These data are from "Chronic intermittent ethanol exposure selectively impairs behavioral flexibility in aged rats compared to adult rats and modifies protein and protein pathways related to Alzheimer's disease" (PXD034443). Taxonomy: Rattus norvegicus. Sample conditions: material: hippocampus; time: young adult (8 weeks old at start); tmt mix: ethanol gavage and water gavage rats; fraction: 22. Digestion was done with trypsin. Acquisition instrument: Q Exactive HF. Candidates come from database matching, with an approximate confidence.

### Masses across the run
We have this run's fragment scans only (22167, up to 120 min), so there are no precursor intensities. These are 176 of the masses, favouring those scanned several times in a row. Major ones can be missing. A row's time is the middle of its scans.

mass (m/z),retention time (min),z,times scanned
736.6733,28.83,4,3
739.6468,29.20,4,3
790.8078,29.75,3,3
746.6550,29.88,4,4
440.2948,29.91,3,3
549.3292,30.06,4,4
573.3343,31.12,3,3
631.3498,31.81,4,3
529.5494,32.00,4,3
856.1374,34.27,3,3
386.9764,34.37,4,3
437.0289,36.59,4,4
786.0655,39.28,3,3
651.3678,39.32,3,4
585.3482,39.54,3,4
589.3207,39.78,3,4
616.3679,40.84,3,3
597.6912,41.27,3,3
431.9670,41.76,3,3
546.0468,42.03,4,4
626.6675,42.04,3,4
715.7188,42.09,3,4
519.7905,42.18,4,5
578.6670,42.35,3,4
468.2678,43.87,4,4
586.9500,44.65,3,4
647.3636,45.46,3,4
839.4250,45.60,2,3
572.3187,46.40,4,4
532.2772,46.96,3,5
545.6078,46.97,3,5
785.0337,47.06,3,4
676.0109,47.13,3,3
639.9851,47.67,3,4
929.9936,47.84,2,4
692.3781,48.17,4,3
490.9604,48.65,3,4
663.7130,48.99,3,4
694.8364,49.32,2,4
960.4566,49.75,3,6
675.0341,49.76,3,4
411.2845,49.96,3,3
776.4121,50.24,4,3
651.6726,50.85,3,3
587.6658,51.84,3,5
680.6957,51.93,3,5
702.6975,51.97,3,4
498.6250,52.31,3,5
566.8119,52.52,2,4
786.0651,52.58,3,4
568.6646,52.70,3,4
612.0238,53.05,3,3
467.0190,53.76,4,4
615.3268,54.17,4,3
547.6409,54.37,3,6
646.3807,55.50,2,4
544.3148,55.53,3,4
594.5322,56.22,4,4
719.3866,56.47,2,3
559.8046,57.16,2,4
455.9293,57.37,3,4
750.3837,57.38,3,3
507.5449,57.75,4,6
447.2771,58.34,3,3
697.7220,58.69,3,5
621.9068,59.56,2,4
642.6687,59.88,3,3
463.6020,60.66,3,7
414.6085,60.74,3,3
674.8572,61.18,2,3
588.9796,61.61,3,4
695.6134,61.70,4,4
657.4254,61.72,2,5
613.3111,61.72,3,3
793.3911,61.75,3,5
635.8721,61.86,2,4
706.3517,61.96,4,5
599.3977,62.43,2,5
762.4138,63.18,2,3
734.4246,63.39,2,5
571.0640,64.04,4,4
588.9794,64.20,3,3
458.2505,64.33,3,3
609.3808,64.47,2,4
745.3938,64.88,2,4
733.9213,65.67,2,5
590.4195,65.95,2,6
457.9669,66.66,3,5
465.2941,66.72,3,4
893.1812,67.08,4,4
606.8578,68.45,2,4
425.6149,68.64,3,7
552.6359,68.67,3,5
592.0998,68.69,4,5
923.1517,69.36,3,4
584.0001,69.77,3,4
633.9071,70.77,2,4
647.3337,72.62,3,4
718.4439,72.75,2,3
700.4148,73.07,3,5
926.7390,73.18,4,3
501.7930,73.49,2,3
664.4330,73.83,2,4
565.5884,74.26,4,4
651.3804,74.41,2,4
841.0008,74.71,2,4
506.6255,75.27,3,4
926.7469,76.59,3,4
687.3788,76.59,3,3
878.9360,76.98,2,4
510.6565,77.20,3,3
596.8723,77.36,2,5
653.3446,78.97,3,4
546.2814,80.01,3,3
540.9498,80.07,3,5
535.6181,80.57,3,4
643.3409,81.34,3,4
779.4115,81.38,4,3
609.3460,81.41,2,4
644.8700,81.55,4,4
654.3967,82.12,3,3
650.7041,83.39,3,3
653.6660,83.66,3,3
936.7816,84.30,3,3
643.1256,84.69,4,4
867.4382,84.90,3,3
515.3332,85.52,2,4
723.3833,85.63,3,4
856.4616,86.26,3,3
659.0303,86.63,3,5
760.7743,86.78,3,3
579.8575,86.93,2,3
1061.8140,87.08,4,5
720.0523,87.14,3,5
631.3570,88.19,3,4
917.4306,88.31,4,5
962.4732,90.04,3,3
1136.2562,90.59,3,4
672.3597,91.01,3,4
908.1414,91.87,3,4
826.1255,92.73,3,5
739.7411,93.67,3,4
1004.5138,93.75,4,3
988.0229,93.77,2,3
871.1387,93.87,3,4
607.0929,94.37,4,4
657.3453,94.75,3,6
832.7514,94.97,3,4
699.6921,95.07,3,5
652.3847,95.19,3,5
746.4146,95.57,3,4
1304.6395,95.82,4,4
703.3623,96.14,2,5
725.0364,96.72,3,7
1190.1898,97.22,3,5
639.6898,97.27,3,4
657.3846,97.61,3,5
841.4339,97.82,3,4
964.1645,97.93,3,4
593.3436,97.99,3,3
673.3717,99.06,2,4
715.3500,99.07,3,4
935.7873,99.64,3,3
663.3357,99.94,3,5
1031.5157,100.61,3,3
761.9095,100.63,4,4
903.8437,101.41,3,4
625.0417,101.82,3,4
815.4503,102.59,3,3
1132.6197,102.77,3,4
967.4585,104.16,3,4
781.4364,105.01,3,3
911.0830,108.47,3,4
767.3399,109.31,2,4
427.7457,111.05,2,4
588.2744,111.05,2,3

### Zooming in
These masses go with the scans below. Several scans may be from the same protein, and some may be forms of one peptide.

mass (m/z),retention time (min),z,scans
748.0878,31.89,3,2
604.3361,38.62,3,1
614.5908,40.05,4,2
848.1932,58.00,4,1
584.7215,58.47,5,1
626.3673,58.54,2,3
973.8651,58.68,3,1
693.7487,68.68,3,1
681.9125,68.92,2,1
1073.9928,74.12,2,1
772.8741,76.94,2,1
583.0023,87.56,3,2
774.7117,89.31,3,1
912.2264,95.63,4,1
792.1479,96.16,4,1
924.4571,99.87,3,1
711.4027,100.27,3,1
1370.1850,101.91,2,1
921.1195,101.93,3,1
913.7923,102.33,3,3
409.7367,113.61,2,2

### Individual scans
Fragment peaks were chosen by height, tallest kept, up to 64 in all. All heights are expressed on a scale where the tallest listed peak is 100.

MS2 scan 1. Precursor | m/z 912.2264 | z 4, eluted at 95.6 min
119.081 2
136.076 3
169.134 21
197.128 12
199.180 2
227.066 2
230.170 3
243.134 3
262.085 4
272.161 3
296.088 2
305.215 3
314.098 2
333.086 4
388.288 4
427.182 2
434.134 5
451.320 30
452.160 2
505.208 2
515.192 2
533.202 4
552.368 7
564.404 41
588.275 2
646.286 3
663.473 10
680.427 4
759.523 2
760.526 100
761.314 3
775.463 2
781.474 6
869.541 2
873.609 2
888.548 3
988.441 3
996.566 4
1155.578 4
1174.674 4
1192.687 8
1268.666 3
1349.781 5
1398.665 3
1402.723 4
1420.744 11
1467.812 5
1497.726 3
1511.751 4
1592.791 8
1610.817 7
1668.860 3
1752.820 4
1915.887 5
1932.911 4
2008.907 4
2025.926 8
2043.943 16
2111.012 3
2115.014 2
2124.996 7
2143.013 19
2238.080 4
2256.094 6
Interpreted peaks:
451.320,y1 +K[TMTpro]
564.404,y2 +L
663.473,y3 +V
760.526,y4 +P
873.609,y5 +I
262.085,b2 +TC[Carbamidomethyl]
434.134,b4 +GD
533.202,b5 +V
646.286,b6 +L
761.314,b7 +D
988.441,b9 +NL
1420.744,b10 +K[TMTpro]
1592.791,b12 +GD
1752.820,b13 +C[Carbamidomethyl]
1915.887,b14 +Y
2043.943,b15 +Q
2143.013,b16 +V
2256.094,b17 +L
515.192,b5-18
1402.723,b10-18
2025.926,b15-18
2124.996,b16-18
2238.080,b17-18
505.208,a5
2115.014,a16
169.134,internal PV-28
197.128,internal PV
243.134,internal IE
333.086,internal C[Carbamidomethyl]GD
452.160,internal C[Carbamidomethyl]YQ
775.463,internal DNLK[TMTpro]
136.076,imm Y
305.215,whole tag
Assignment: TC[Carbamidomethyl]GDVLDNLK[TMTpro]GDC[Carbamidomethyl]YQVLIEDC[Carbamidomethyl]IPVLK[TMTpro] - 0.99
From: Spermine synthase (Sms, Q3MIE9)

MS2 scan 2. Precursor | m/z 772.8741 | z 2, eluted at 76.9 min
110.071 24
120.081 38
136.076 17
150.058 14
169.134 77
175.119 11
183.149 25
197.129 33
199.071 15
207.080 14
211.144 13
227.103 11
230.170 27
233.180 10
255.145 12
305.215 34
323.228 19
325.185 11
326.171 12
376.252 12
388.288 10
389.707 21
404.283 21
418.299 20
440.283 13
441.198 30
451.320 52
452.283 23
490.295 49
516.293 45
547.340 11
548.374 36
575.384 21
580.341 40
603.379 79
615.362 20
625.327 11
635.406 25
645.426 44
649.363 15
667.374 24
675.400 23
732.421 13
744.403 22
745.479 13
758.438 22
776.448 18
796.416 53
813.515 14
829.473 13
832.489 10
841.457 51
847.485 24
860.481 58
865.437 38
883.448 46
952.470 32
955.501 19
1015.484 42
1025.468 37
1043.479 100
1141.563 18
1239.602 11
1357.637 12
Interpreted peaks:
150.058,y1 +M
207.080,y2 +G
452.283,b1 +[TMTpro]-F
580.341,b2 +Q
667.374,b3 +S
796.416,b4 +E
883.448,b5 +S
1043.479,b6 +C[Carbamidomethyl]
1239.602,b8 +PV
649.363,b3-18
865.437,b5-18
1025.468,b6-18
1015.484,a6
120.081,imm F
305.215,whole tag
Assignment: [TMTpro]-FQSESC[Carbamidomethyl]PVVGM - 0.99
From: Kinesin-like protein KIF1A (Kif1a, F1M4A4)

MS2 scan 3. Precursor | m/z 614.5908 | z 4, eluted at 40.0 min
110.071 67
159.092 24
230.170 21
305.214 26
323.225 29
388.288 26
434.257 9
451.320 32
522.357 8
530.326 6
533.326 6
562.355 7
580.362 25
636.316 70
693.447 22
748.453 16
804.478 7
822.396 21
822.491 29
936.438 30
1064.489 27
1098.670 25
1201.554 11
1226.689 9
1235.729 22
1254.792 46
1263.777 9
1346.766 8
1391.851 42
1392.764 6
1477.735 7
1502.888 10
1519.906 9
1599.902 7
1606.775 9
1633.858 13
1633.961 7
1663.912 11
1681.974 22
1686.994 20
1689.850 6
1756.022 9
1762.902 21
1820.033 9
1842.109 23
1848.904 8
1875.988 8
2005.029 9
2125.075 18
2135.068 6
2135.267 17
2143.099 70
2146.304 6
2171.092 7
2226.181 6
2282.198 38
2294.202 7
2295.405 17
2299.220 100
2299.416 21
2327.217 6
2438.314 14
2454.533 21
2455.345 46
Interpreted peaks:
451.320,y1 +K[TMTpro]
580.362,y2 +E
693.447,y3 +L
822.491,y4 +E
1254.792,y5 +K[TMTpro]
1391.851,y6 +H
1519.906,y7 +Q
1633.961,y8 +N
1820.033,y9 +W
434.257,b1 +[TMTpro]-E
636.316,b3 +SD
822.396,b4 +W
936.438,b5 +N
1064.489,b6 +Q
1201.554,b7 +H
1633.858,b8 +K[TMTpro]
1762.902,b9 +E
1875.988,b10 +L
2005.029,b11 +E
562.355,y2-18
804.478,y4-18
1502.888,y7-17
2455.345,prec
110.071,imm H
159.092,imm W
305.214,whole tag
Assignment: [TMTpro]-ESDWNQHK[TMTpro]ELEK[TMTpro] - 0.99
From: Myc box-dependent-interacting protein 1 (Bin1, O08839)

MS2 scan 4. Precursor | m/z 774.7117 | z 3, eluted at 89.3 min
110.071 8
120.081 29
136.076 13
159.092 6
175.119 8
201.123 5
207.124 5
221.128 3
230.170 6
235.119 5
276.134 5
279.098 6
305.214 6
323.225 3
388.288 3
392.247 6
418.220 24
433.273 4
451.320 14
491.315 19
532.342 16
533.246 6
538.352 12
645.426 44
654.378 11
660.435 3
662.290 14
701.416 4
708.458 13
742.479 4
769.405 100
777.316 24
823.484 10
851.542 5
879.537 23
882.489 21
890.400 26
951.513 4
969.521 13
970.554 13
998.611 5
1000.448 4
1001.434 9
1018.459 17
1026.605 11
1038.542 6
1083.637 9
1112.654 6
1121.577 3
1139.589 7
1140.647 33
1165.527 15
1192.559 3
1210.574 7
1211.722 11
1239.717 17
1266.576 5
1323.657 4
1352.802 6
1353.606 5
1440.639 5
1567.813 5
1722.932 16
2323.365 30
Interpreted peaks:
175.119,y1 +R
418.220,y3 +GW
533.246,y4 +D
662.290,y5 +E
777.316,y6 +D
890.400,y7 +I
1018.459,y8 +Q
1165.527,y9 +F
1266.576,y10 +T
1353.606,y11 +S
1440.639,y12 +S
392.247,b1 +[TMTpro]-S
491.315,b2 +V
654.378,b3 +Y
769.405,b4 +D
882.489,b5 +I
969.521,b6 +S
1000.448,y8-18
1001.434,y8-17
951.513,b6-18
1038.542,b7-18
1139.589,b8-18
201.123,internal IS
276.134,internal FQ
279.098,internal YD
120.081,imm F
136.076,imm Y
159.092,imm W
305.214,whole tag
Assignment: [TMTpro]-SVYDISSTFQIDEDGWR - 0.99
From: Laminin subunit gamma-1 (Lamc1, F1MAA7)

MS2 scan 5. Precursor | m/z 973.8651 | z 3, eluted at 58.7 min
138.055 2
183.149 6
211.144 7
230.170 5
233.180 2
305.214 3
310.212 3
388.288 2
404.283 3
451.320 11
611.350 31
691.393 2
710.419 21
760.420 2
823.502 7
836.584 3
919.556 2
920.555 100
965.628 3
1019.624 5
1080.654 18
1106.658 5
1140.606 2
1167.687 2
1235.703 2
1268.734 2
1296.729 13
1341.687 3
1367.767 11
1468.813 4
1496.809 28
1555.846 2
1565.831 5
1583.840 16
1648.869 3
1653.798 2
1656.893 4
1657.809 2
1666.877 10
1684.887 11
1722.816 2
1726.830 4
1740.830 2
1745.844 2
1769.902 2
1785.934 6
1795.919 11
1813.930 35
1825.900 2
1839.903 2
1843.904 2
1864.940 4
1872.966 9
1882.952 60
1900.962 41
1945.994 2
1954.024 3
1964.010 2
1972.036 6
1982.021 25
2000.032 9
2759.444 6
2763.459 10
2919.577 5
Interpreted peaks:
451.320,y1 +K[TMTpro]
611.350,y2 +C[Carbamidomethyl]
710.419,y3 +V
823.502,y4 +L
920.555,y5 +P
1019.624,y6 +V
1106.658,y7 +S
1235.703,y8 +E
404.283,b1 +[TMTpro]-V
836.584,b2 +K[TMTpro]
965.628,b3 +E
1080.654,b4 +D
1167.687,b5 +S
1296.729,b6 +E
1367.767,b7 +A
1496.809,b8 +E
1583.840,b9 +S
1684.887,b10 +T
1813.930,b11 +E
1900.962,b12 +S
2000.032,b13 +V
1565.831,b9-18
1666.877,b10-18
1795.919,b11-18
1882.952,b12-18
1982.021,b13-18
1268.734,a6
1468.813,a8
1555.846,a9
1656.893,a10
1785.934,a11
1872.966,a12
1972.036,a13
2919.577,prec
183.149,internal PL-28
211.144,internal PL
310.212,internal VPL
305.214,whole tag
Assignment: [TMTpro]-VK[TMTpro]EDSEAESTESVPLVC[Carbamidomethyl]K[TMTpro] - 0.99
From: Metabotropic glycine receptor (Gpr158, D4A6L0)

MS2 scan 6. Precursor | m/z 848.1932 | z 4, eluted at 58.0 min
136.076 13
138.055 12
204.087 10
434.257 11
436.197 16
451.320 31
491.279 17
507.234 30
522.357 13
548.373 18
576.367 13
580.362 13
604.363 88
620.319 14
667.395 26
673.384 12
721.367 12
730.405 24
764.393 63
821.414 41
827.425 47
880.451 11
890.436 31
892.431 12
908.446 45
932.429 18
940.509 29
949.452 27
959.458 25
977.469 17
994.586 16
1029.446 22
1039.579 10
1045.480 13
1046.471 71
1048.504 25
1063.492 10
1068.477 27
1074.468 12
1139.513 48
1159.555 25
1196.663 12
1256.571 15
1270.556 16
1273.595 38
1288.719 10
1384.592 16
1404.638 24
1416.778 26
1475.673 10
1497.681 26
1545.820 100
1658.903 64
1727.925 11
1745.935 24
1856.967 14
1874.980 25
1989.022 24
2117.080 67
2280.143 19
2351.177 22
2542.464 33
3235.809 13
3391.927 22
Interpreted peaks:
451.320,y1 +K[TMTpro]
580.362,y2 +E
667.395,y3 +S
827.425,y4 +C[Carbamidomethyl]
940.509,y5 +I
1039.579,y6 +V
1288.719,b10
1416.778,b11 +Q
1545.820,b12 +E
1658.903,b13 +I
1745.935,b14 +S
1874.980,b15 +E
1989.022,b16 +N
2117.080,b17 +Q
2280.143,b18 +Y
2351.177,b19 +A
1727.925,b14-18
1856.967,b15-18
136.076,imm Y
Assignment: [TMTpro]-RPVSVSPSSSQEISENQYAVIC[Carbamidomethyl]SEK[TMTpro] - 0.99
From: Syntaxin-binding protein 5 (Stxbp5, Q9WU70)

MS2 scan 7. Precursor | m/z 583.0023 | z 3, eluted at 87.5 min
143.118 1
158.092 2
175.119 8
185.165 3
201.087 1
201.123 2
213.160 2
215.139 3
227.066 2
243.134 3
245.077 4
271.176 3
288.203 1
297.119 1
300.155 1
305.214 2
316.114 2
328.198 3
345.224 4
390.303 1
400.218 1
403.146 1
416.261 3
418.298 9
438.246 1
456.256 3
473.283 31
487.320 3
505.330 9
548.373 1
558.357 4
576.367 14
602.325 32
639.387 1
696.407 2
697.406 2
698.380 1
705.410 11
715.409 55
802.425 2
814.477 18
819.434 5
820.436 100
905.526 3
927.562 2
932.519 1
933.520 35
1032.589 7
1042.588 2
Interpreted peaks:
175.119,y1 +R
288.203,y2 +L
345.224,y3 +G
416.261,y4 +A
473.283,y5 +G
602.325,y6 +E
715.409,y7 +L
814.477,y8 +V
927.562,y9 +L
1042.588,y10 +D
418.298,b1 +[TMTpro]-L
505.330,b2 +S
576.367,b3 +A
705.410,b4 +E
820.436,b5 +D
933.520,b6 +L
1032.589,b7 +V
158.092,y1-17
271.176,y2-17
328.198,y3-17
456.256,y5-17
698.380,y7-17
487.320,b2-18
558.357,b3-18
802.425,b5-18
390.303,a1
548.373,a3
905.526,a6
185.165,internal LV-28
201.087,internal AE
213.160,internal LV
215.139,internal LE-28
227.066,internal ED-18
243.134,internal LE
245.077,internal ED
300.155,internal LEG
316.114,internal AED
403.146,internal SAED
305.214,whole tag
Assignment: [TMTpro]-LSAEDLVLEGAGLR - 0.99
From: Laminin subunit gamma-1 (Lamc1, F1MAA7)

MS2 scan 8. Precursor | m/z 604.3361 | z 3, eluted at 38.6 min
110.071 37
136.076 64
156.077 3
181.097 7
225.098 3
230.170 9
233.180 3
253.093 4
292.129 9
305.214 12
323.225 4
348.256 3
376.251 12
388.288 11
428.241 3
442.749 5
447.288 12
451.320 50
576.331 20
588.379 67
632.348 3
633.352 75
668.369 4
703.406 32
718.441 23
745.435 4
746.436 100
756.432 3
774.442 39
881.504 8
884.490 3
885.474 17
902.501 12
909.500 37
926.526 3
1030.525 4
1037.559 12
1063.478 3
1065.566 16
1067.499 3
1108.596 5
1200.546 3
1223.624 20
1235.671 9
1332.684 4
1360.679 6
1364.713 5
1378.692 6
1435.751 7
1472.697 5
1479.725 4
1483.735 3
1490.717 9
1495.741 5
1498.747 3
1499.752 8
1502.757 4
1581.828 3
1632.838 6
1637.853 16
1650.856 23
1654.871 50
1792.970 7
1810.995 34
Interpreted peaks:
451.320,y1 +K[TMTpro]
588.379,y2 +H
703.406,y3 +N[Deamidated]
774.442,y4 +A
902.501,y5 +Q
1065.566,y6 +Y
1235.671,y8 +GL
1364.713,y9 +E
1435.751,y10 +A
376.251,b1 +[TMTpro]-A
447.288,b2 +A
576.331,b3 +E
633.352,b4 +G
746.436,b5 +L
909.500,b6 +Y
1037.559,b7 +Q
1108.596,b8 +A
1223.624,b9 +N[Deamidated]
1360.679,b10 +H
756.432,y4-18
885.474,y5-17
348.256,a1
718.441,a5
881.504,a6
1332.684,a10
1810.995,prec
225.098,internal N[Deamidated]H-28
253.093,internal N[Deamidated]H
292.129,internal YQ
110.071,imm H
136.076,imm Y
305.214,whole tag
Assignment: [TMTpro]-AAEGLYQAN[Deamidated]HK[TMTpro] - 0.99
From: Metabotropic glycine receptor (Gpr158, D4A6L0)

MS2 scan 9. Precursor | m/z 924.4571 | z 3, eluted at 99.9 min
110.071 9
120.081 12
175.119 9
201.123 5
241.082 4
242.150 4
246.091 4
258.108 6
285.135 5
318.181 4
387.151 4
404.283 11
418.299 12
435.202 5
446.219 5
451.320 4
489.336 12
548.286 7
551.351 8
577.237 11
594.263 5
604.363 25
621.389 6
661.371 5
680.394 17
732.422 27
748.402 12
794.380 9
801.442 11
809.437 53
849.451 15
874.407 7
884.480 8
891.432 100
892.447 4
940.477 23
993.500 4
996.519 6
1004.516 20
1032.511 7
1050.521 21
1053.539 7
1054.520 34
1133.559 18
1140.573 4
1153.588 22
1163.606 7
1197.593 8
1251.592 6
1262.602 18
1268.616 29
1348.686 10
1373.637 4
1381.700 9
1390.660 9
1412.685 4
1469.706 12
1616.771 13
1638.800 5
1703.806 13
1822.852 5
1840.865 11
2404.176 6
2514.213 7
Interpreted peaks:
175.119,y1 +R
594.263,y4 +W[Dioxidation]NS
794.380,y6 +SL
891.432,y7 +P
446.219,y7^2+
1004.516,y8 +L
1133.559,y9 +E
1262.602,y10 +E
1390.660,y11 +Q
404.283,b1 +[TMTpro]-V
551.351,b2 +F
680.394,b3 +E
809.437,b4 +E
940.477,b5 +M
1054.520,b6 +N
1153.588,b7 +V
1268.616,b8 +D
1381.700,b9 +L
1638.800,b11 +QE
577.237,y4-17
874.407,y7-17
1373.637,y11-17
1251.592,b8-17
201.123,internal SL
242.150,internal LQ
246.091,internal MN
258.108,internal QE
387.151,internal QEE
120.081,imm F
Assignment: [TMTpro]-VFEEMNVDLQEELPSLW[Dioxidation]NSR - 0.85
From: Myc box-dependent-interacting protein 1 (Bin1, O08839)

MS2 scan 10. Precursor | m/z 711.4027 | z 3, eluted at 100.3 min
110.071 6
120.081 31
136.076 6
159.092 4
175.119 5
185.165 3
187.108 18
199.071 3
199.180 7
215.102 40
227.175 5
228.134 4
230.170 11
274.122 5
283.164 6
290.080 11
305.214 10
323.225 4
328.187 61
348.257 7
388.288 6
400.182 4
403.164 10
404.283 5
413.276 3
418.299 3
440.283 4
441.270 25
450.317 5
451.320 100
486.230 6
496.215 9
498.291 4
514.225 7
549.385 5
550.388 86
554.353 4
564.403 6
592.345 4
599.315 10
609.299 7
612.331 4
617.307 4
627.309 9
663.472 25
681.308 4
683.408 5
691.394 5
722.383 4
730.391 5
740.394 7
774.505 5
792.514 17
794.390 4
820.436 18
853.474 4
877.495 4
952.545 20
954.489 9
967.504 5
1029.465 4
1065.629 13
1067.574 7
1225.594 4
Interpreted peaks:
451.320,y1 +K[TMTpro]
550.388,y2 +V
663.472,y3 +I
792.514,y4 +E
952.545,y5 +C[Carbamidomethyl]
1065.629,y6 +L
215.102,b2 +DV
328.187,b3 +L
441.270,b4 +I
554.353,b5 +L
954.489,b11
1067.574,b12 +I
774.505,y4-18
187.108,a2
413.276,a4
199.180,internal LI-28
227.175,internal LI
228.134,internal LGG
274.122,internal LC[Carbamidomethyl]
290.080,internal C[Carbamidomethyl]E
403.164,internal LC[Carbamidomethyl]E
305.214,whole tag
Assignment: DVLILGGGDGGILC[Carbamidomethyl]EIVK[TMTpro] - 0.99
From: Spermine synthase (Sms, Q3MIE9)

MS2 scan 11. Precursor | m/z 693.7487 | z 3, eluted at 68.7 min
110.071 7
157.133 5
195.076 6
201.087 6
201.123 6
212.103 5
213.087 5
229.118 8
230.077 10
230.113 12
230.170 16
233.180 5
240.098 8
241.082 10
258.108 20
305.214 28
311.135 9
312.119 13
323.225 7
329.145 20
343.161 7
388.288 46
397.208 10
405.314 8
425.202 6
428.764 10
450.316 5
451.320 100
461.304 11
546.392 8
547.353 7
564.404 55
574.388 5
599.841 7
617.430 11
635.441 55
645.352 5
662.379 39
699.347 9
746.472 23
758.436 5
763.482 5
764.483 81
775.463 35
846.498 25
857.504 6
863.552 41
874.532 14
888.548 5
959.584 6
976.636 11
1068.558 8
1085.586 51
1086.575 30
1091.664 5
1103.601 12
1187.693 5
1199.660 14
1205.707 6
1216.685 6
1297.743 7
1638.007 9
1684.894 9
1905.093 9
Interpreted peaks:
451.320,y1 +K[TMTpro]
564.404,y2 +L
635.441,y3 +A
764.483,y4 +E
863.552,y5 +V
976.636,y6 +L
1091.664,y7 +D
1205.707,y8 +N
1638.007,y9 +K[TMTpro]
258.108,b2 +QE
329.145,b3 +A
874.532,b5 +LK[TMTpro]
1103.601,b7 +ND
1216.685,b8 +L
546.392,y2-18
617.430,y3-18
746.472,y4-18
1187.693,y8-18
240.098,b2-18
241.082,b2-17
311.135,b3-18
312.119,b3-17
425.202,b4-17
857.504,b5-17
428.764,b5-18^2+
1085.586,b7-18
1086.575,b7-17
1199.660,b8-17
599.841,b8-18^2+
1297.743,b9-18
230.113,a2
201.087,internal EA
201.123,internal DL-28
229.118,internal DL
230.077,internal ND
343.161,internal NDL
547.353,internal K[TMTpro]N
662.379,internal K[TMTpro]ND
775.463,internal LK[TMTpro]ND
305.214,whole tag
Assignment: QEALK[TMTpro]NDLVEALK[TMTpro] - 0.99
From: F-actin-capping protein subunit beta (Capzb, Q5XI32)

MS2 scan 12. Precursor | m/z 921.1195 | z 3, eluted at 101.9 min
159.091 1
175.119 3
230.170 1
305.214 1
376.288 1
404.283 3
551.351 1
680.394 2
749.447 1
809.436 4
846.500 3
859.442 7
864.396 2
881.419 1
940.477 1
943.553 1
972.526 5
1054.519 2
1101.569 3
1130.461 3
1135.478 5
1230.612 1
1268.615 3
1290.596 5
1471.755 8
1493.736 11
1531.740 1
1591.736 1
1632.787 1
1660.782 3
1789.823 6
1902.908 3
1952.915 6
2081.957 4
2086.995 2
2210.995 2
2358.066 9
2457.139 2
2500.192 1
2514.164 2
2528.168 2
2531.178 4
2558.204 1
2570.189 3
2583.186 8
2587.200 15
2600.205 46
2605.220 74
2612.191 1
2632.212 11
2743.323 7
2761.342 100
Compared with scan 9, the neutral mass is about 10.01 Da lighter. Recurring here: scan 9's b1, b2, b3, b4, b5, b6 and y1.
Interpreted peaks:
175.119,y1 +R
859.442,y7
972.526,y8 +L
1101.569,y9 +E
1230.612,y10 +E
1471.755,y12 +LQ
1952.915,y16
2081.957,y17 +E
2210.995,y18 +E
2358.066,y19 +F
404.283,b1 +[TMTpro]-V
551.351,b2 +F
680.394,b3 +E
809.436,b4 +E
940.477,b5 +M
1054.519,b6 +N
1290.596,b8 +VD[Cation:Na]
1531.740,b10 +LQ
1660.782,b11 +E
1789.823,b12 +E
1902.908,b13 +L
2086.995,b15 +PS
2500.192,b18 +LWN
1591.736,y13-17
2570.189,b19-17
376.288,a1
1632.787,a11
2761.342,prec
159.091,imm W
305.214,whole tag
Assignment: [TMTpro]-VFEEMNVDLQEELPSLWNSR with a sodium ion in place of a proton (+21.982 Da); the site is not settled - 0.90
From: Myc box-dependent-interacting protein 1 (Bin1, O08839)

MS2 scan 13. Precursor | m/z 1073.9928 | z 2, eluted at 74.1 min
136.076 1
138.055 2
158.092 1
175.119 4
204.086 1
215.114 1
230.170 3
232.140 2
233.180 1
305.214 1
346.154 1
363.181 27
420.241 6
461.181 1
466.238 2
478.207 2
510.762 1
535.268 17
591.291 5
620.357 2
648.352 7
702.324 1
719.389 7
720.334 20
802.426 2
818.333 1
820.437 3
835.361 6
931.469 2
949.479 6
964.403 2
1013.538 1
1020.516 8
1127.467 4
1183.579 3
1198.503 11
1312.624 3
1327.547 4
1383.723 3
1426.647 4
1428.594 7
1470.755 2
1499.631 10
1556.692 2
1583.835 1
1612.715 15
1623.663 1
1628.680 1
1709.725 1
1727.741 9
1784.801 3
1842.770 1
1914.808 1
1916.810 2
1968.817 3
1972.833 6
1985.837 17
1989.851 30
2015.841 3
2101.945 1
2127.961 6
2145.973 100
Interpreted peaks:
175.119,y1 +R
232.140,y2 +G
363.181,y3 +M
478.207,y4 +D
591.291,y5 +L
720.334,y6 +E
835.361,y7 +D
964.403,y8 +E
1127.467,y9 +Y
1198.503,y10 +A
1327.547,y11 +E
1428.594,y12 +T
1499.631,y13 +A
1612.715,y14 +I
1727.741,y15 +D
420.241,b1 +[TMTpro]-D
535.268,b2 +D
648.352,b3 +I
719.389,b4 +A
820.437,b5 +T
949.479,b6 +E
1020.516,b7 +A
1183.579,b8 +Y
1312.624,b9 +E
1556.692,b11 +DE
1784.801,b13 +LD
158.092,y1-17
215.114,y2-17
346.154,y3-17
461.181,y4-17
702.324,y6-18
818.333,y7-17
1709.725,y15-18
802.426,b5-18
931.469,b6-18
620.357,a3
136.076,imm Y
305.214,whole tag
Assignment: [TMTpro]-DDIATEAYEDELDMGR - 0.99
From: Metabotropic glycine receptor (Gpr158, D4A6L0)

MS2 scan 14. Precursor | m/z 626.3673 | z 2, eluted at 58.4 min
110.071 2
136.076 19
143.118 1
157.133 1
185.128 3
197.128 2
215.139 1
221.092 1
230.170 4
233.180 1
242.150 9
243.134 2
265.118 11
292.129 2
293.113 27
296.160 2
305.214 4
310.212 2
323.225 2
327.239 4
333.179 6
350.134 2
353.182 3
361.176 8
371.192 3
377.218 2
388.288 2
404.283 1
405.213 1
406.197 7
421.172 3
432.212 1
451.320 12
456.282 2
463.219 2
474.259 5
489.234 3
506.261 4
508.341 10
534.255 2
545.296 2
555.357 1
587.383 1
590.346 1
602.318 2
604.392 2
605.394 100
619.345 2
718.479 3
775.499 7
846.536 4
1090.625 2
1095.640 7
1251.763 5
Interpreted peaks:
451.320,y1 +K[TMTpro]
508.341,y2 +G
605.394,y3 +P
718.479,y4 +L
775.499,y5 +G
846.536,y6 +A
293.113,b2 +YE
406.197,b3 +L
534.255,b5 +AG
587.383,y3-18
265.118,a2
506.261,a5
157.133,internal LA-28
185.128,internal LA
215.139,internal EL-28
242.150,internal LAG
243.134,internal EL
371.192,internal ELAG
136.076,imm Y
305.214,whole tag
Assignment: YELAGLPGK[TMTpro] - 0.99
From: Metabotropic glycine receptor (Gpr158, D4A6L0)

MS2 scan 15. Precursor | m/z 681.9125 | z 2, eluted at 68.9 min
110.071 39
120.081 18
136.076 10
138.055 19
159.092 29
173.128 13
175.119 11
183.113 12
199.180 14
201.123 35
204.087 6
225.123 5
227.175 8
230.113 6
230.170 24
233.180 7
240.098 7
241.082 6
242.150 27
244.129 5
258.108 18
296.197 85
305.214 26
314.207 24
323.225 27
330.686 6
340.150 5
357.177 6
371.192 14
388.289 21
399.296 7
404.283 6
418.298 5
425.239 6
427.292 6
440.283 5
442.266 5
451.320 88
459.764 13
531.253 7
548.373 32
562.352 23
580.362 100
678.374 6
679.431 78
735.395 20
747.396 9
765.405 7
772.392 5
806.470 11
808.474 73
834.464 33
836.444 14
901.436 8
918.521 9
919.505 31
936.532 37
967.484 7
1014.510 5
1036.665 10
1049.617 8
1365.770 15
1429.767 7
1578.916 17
Interpreted peaks:
451.320,y1 +K[TMTpro]
580.362,y2 +E
679.431,y3 +V
808.474,y4 +E
936.532,y5 +Q
1049.617,y6 +L
201.123,b2 +LS
314.207,b3 +L
427.292,b4 +L
562.352,y2-18
918.521,y5-18
919.505,y5-17
459.764,y5-18^2+
183.113,b2-18
296.197,b3-18
173.128,a2
399.296,a4
199.180,internal LL-28
227.175,internal LL
230.113,internal QE-28
240.098,internal QE-18
242.150,internal LQ
258.108,internal QE
357.177,internal QEV
371.192,internal LQE
442.266,internal SLLQ
305.214,whole tag
Assignment: LSLLQEVEK[TMTpro] - 0.99
From: Kinesin-like protein KIF1A (Kif1a, F1M4A4)

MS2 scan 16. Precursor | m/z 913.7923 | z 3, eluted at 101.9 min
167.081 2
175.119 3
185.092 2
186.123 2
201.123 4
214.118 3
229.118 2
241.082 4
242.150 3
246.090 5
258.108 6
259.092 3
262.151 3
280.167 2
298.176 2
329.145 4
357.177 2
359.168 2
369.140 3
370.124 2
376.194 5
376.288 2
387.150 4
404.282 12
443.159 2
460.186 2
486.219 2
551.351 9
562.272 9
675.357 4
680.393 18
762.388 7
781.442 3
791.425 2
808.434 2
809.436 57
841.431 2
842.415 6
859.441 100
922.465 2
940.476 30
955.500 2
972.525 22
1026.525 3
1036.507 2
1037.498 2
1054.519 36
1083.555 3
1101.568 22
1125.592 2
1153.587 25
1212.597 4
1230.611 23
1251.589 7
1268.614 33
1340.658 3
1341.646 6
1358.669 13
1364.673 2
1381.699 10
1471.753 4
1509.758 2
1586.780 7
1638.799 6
Compared with scan 12, the neutral mass is about 21.98 Da lighter. Recurring here: that scan's b5, b6, y1, y7, y8, y9, y10 and y12. Moved by the same mass: scan 12's b8 to 1268.614, b10 to 1509.758, b11 to 1638.799.
Interpreted peaks:
175.119,y1 +R
262.151,y2 +S
376.194,y3 +N
562.272,y4 +W
675.357,y5 +L
762.388,y6 +S
859.441,y7 +P
972.525,y8 +L
1101.568,y9 +E
1230.611,y10 +E
1358.669,y11 +Q
1471.753,y12 +L
1586.780,y13 +D
404.282,b1 +[TMTpro]-V
551.351,b2 +F
680.393,b3 +E
809.436,b4 +E
940.476,b5 +M
1054.519,b6 +N
1153.587,b7 +V
1268.614,b8 +D
1381.699,b9 +L
1509.758,b10 +Q
1638.799,b11 +E
359.168,y3-17
841.431,y7-18
842.415,y7-17
955.500,y8-17
1083.555,y9-18
1212.597,y10-18
1340.658,y11-18
1341.646,y11-17
791.425,b4-18
922.465,b5-18
1036.507,b6-18
1037.498,b6-17
1251.589,b8-17
1364.673,b9-17
376.288,a1
781.442,a4
1026.525,a6
1125.592,a7
167.081,internal PS-18
185.092,internal PS
186.123,internal NV-28
201.123,internal SL
214.118,internal NV
229.118,internal DL
241.082,internal EE-18
242.150,internal LQ
246.090,internal MN
258.108,internal QE
259.092,internal EE
280.167,internal LPS-18
298.176,internal LPS
329.145,internal NVD
357.177,internal DLQ
369.140,internal QEE-18
387.150,internal QEE
460.186,internal MNVD
486.219,internal DLQE
Assignment: [TMTpro]-VFEEMNVDLQEELPSLWNSR - 0.99
From: Myc box-dependent-interacting protein 1 (Bin1, O08839)

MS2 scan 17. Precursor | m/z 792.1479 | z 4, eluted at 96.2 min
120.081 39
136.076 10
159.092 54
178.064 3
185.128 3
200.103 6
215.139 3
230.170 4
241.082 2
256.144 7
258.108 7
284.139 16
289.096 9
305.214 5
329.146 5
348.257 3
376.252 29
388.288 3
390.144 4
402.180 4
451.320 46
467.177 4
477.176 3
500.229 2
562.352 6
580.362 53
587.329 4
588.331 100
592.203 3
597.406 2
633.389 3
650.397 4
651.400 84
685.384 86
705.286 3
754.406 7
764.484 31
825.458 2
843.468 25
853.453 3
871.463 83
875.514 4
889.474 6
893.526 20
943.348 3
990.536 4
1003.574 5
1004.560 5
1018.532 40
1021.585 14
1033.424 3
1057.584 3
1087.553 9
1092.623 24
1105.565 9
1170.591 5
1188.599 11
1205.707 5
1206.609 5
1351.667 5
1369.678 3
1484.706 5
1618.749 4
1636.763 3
Interpreted peaks:
451.320,y1 +K[TMTpro]
580.362,y2 +E
651.400,y3 +A
764.484,y4 +I
893.526,y5 +E
1021.585,y6 +Q
1092.623,y7 +A
1205.707,y8 +I
376.252,b1 +[TMTpro]-A
588.331,b3 +PD
685.384,b4 +P
871.463,b5 +W
1018.532,b6 +F
1105.565,b7 +S
1206.609,b8 +T
1369.678,b9 +Y
1484.706,b10 +D
562.352,y2-18
633.389,y3-18
875.514,y5-18
1003.574,y6-18
1004.560,y6-17
853.453,b5-18
1087.553,b7-18
1188.599,b8-18
1351.667,b9-18
348.257,a1
843.468,a5
990.536,a6
185.128,internal IA
200.103,internal AQ
256.144,internal PW-28
258.108,internal QE
284.139,internal PW
289.096,internal C[Carbamidomethyl]Q
329.146,internal AQE
390.144,internal TC[Carbamidomethyl]Q
402.180,internal C[Carbamidomethyl]QI
467.177,internal STYD
477.176,internal STC[Carbamidomethyl]Q
120.081,imm F
136.076,imm Y
159.092,imm W
305.214,whole tag
Assignment: [TMTpro]-APDPWFSTYDSTC[Carbamidomethyl]QIAQEIAEK[TMTpro] - 0.99
From: Syntaxin-8 (Stx8, Q9Z2Q7)

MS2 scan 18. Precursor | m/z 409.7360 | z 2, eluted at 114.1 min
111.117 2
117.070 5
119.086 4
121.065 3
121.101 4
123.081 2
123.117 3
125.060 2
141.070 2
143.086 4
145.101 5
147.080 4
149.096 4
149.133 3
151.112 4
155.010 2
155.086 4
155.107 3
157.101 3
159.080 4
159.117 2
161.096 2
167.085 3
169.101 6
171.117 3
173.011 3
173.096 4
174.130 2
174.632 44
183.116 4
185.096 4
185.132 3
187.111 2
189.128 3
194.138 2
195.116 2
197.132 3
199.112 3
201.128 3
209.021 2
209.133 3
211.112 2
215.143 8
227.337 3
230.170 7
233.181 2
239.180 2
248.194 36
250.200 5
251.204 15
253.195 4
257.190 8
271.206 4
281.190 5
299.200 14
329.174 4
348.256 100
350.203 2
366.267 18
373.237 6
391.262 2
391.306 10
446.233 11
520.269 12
Interpreted peaks: no ion series assigned
Assignment: no reliable match

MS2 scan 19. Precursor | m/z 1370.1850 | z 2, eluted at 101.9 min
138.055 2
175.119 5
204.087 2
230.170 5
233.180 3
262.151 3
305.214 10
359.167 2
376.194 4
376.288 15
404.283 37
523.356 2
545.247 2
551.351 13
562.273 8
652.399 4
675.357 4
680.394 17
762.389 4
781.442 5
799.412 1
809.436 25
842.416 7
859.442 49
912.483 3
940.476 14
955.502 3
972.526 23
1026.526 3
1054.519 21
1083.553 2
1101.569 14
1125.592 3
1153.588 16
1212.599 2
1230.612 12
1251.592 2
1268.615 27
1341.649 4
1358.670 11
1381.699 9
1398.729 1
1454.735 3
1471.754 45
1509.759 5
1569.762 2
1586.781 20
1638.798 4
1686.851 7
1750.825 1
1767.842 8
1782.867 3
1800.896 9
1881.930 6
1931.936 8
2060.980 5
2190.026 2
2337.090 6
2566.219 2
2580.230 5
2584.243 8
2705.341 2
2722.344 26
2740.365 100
The same neutral mass as scan 16, at another charge and at about the same time. Shared peaks include scan 16's y6, y7, y8, y9, y10, y11, y12 and y13.
Interpreted peaks:
175.119,y1 +R
262.151,y2 +S
376.194,y3 +N
562.273,y4 +W
675.357,y5 +L
762.389,y6 +S
859.442,y7 +P
972.526,y8 +L
1101.569,y9 +E
1230.612,y10 +E
1358.670,y11 +Q
1471.754,y12 +L
1586.781,y13 +D
404.283,b1 +[TMTpro]-V
551.351,b2 +F
680.394,b3 +E
809.436,b4 +E
940.476,b5 +M
1054.519,b6 +N
1153.588,b7 +V
1268.615,b8 +D
1381.699,b9 +L
1509.759,b10 +Q
1638.798,b11 +E
1767.842,b12 +E
359.167,y3-17
545.247,y4-17
842.416,y7-17
955.502,y8-17
1083.553,y9-18
1212.599,y10-18
1341.649,y11-17
1454.735,y12-17
1569.762,y13-17
1782.867,y15-17
1251.592,b8-17
1750.825,b12-17
376.288,a1
523.356,a2
652.399,a3
781.442,a4
912.483,a5
1026.526,a6
1125.592,a7
305.214,whole tag
Assignment: [TMTpro]-VFEEMNVDLQEELPSLWNSR - 0.99
From: Myc box-dependent-interacting protein 1 (Bin1, O08839)

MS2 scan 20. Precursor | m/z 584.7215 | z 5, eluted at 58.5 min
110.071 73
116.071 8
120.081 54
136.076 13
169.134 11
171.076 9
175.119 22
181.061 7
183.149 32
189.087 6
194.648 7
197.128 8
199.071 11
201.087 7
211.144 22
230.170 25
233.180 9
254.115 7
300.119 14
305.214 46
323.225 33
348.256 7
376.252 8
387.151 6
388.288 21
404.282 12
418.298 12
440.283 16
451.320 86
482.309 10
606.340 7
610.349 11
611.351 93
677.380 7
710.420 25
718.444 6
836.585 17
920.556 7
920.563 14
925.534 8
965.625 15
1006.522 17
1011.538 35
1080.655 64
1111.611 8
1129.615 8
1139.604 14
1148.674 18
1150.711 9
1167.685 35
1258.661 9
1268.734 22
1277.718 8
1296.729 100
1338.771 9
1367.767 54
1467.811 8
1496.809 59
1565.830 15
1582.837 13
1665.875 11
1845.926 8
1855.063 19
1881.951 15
The same neutral mass as scan 5, in a different charge state and at about the same time. Shared peaks include scan 5's b5, b6, b7, b8, y1, y2, y3 and y5.
Interpreted peaks:
451.320,y1 +K[TMTpro]
611.351,y2 +C[Carbamidomethyl]
710.420,y3 +V
920.556,y5 +PL
1258.661,y17^2+
404.282,b1 +[TMTpro]-V
836.585,b2 +K[TMTpro]
965.625,b3 +E
1080.655,b4 +D
1167.685,b5 +S
1296.729,b6 +E
1367.767,b7 +A
1496.809,b8 +E
1565.830,b9-18
1268.734,a6
169.134,internal VP-28
171.076,internal ST-18
183.149,internal PL-28
189.087,internal ST
197.128,internal VP
201.087,internal EA
211.144,internal PL
677.380,internal K[TMTpro]ED
305.214,whole tag
Assignment: [TMTpro]-VK[TMTpro]EDSEAESTESVPLVC[Carbamidomethyl]K[TMTpro] - 0.99
From: Metabotropic glycine receptor (Gpr158, D4A6L0)

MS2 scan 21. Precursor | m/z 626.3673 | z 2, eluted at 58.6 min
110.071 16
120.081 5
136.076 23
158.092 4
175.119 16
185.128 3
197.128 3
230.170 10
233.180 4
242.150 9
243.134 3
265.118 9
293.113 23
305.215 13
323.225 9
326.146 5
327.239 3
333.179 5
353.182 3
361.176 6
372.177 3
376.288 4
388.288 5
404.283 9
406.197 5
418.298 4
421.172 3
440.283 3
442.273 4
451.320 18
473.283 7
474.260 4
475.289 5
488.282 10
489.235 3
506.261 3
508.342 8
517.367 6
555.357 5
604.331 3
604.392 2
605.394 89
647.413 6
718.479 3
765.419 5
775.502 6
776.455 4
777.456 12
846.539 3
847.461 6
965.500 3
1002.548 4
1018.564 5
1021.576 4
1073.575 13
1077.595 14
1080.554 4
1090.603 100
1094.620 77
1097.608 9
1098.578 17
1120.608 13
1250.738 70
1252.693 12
Same precursor as scan 14 and at about the same time. The peaks in common include scan 14's b2, b3, y1, y2, y3, y4, y5 and y6.
Interpreted peaks:
451.320,y1 +K[TMTpro]
508.342,y2 +G
605.394,y3 +P
718.479,y4 +L
775.502,y5 +G
846.539,y6 +A
293.113,b2 +YE
406.197,b3 +L
265.118,a2
242.150,internal LAG
136.076,imm Y
305.215,whole tag
Assignment: YELAGLPGK[TMTpro] - 0.99
From: Metabotropic glycine receptor (Gpr158, D4A6L0)

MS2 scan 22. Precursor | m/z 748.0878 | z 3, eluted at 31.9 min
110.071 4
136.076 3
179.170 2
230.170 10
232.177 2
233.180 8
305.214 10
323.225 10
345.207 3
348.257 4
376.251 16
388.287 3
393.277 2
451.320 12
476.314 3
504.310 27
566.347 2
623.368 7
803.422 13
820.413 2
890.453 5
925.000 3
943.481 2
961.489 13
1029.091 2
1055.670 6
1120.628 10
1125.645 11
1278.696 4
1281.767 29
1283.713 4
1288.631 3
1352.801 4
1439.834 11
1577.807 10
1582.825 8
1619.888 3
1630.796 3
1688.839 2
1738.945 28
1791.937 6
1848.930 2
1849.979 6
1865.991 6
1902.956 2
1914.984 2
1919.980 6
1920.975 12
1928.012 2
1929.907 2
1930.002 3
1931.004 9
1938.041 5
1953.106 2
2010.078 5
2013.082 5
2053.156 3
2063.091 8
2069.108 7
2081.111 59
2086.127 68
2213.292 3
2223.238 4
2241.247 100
Interpreted peaks:
451.320,y1 +K[TMTpro]
566.347,y2 +N[Deamidated]
623.368,y3 +G
1055.670,y4 +K[TMTpro]
1281.767,y6 +PE
1352.801,y7 +A
1439.834,y8 +S
1738.945,y11 +PSD
376.251,b1 +[TMTpro]-A
504.310,b2 +Q
803.422,b5 +PSD
890.453,b6 +S
961.489,b7 +A
1619.888,b10 +PEK[TMTpro]
1791.937,b12 +GN[Deamidated]
1849.979,y12-17
925.000,y12-18^2+
943.481,b7-18
348.257,a1
476.314,a2
305.214,whole tag
Assignment: [TMTpro]-AQPSDSAPEK[TMTpro]GN[Deamidated]K[TMTpro] - 0.99
From: Myc box-dependent-interacting protein 1 (Bin1, O08839)

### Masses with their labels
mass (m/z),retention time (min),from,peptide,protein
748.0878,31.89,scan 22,[TMTpro]-AQPSDSAPEK[TMTpro]GN[Deamidated]K[TMTpro],Bin1
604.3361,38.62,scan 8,[TMTpro]-AAEGLYQAN[Deamidated]HK[TMTpro],Gpr158
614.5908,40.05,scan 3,[TMTpro]-ESDWNQHK[TMTpro]ELEK[TMTpro],Bin1
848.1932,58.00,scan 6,[TMTpro]-RPVSVSPSSSQEISENQYAVIC[Carbamidomethyl]SEK[TMTpro],Stxbp5
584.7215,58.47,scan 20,[TMTpro]-VK[TMTpro]EDSEAESTESVPLVC[Carbamidomethyl]K[TMTpro],Gpr158
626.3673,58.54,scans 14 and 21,YELAGLPGK[TMTpro],Gpr158
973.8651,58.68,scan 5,[TMTpro]-VK[TMTpro]EDSEAESTESVPLVC[Carbamidomethyl]K[TMTpro],Gpr158
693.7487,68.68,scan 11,QEALK[TMTpro]NDLVEALK[TMTpro],Capzb
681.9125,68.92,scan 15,LSLLQEVEK[TMTpro],Kif1a
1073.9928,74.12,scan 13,[TMTpro]-DDIATEAYEDELDMGR,Gpr158
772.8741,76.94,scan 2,[TMTpro]-FQSESC[Carbamidomethyl]PVVGM,Kif1a
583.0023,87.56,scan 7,[TMTpro]-LSAEDLVLEGAGLR,Lamc1
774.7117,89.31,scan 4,[TMTpro]-SVYDISSTFQIDEDGWR,Lamc1
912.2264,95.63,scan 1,TC[Carbamidomethyl]GDVLDNLK[TMTpro]GDC[Carbamidomethyl]YQVLIEDC[Carbamidomethyl]IPVLK[TMTpro],Sms
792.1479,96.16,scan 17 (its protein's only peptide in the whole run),[TMTpro]-APDPWFSTYDSTC[Carbamidomethyl]QIAQEIAEK[TMTpro],Stx8 (rests on one peptide)
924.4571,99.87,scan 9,[TMTpro]-VFEEMNVDLQEELPSLW[Dioxidation]NSR,Bin1
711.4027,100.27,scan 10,DVLILGGGDGGILC[Carbamidomethyl]EIVK[TMTpro],Sms
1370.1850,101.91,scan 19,[TMTpro]-VFEEMNVDLQEELPSLWNSR,Bin1
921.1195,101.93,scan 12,[TMTpro]-VFEEMNVDLQEELPSLWNSR with a sodium ion in place of a proton (+21.982 Da) (unlocalised),Bin1
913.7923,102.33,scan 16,[TMTpro]-VFEEMNVDLQEELPSLWNSR,Bin1
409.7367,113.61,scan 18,not assigned,-

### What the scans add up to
- Scans 1 and 10: 2 peptides of Spermine synthase (Sms, Q3MIE9). These scans cover residues 193-210 and 236-261 of its 366 residues.
- Scans 2 and 15: 2 peptides of Kinesin-like protein KIF1A (Kif1a, F1M4A4). These scans cover residues 930-940 and 1399-1407 of its 1707 residues.
- Scans 3, 9, 12, 16, 19 and 22: 3 peptides of Myc box-dependent-interacting protein 1 (Bin1, O08839). These scans cover residues 215-234, 283-295 and 563-574 of its 588 residues.
- Scans 4 and 7: 2 peptides of Laminin subunit gamma-1 (Lamc1, F1MAA7). These scans cover residues 509-525 and 588-601 of its 1607 residues.
- Scans 5, 8, 13, 14, 20 and 21: 4 peptides of Metabotropic glycine receptor (Gpr158, D4A6L0). These scans cover residues 103-111, 676-691, 861-878 and 1050-1060 of its 1202 residues.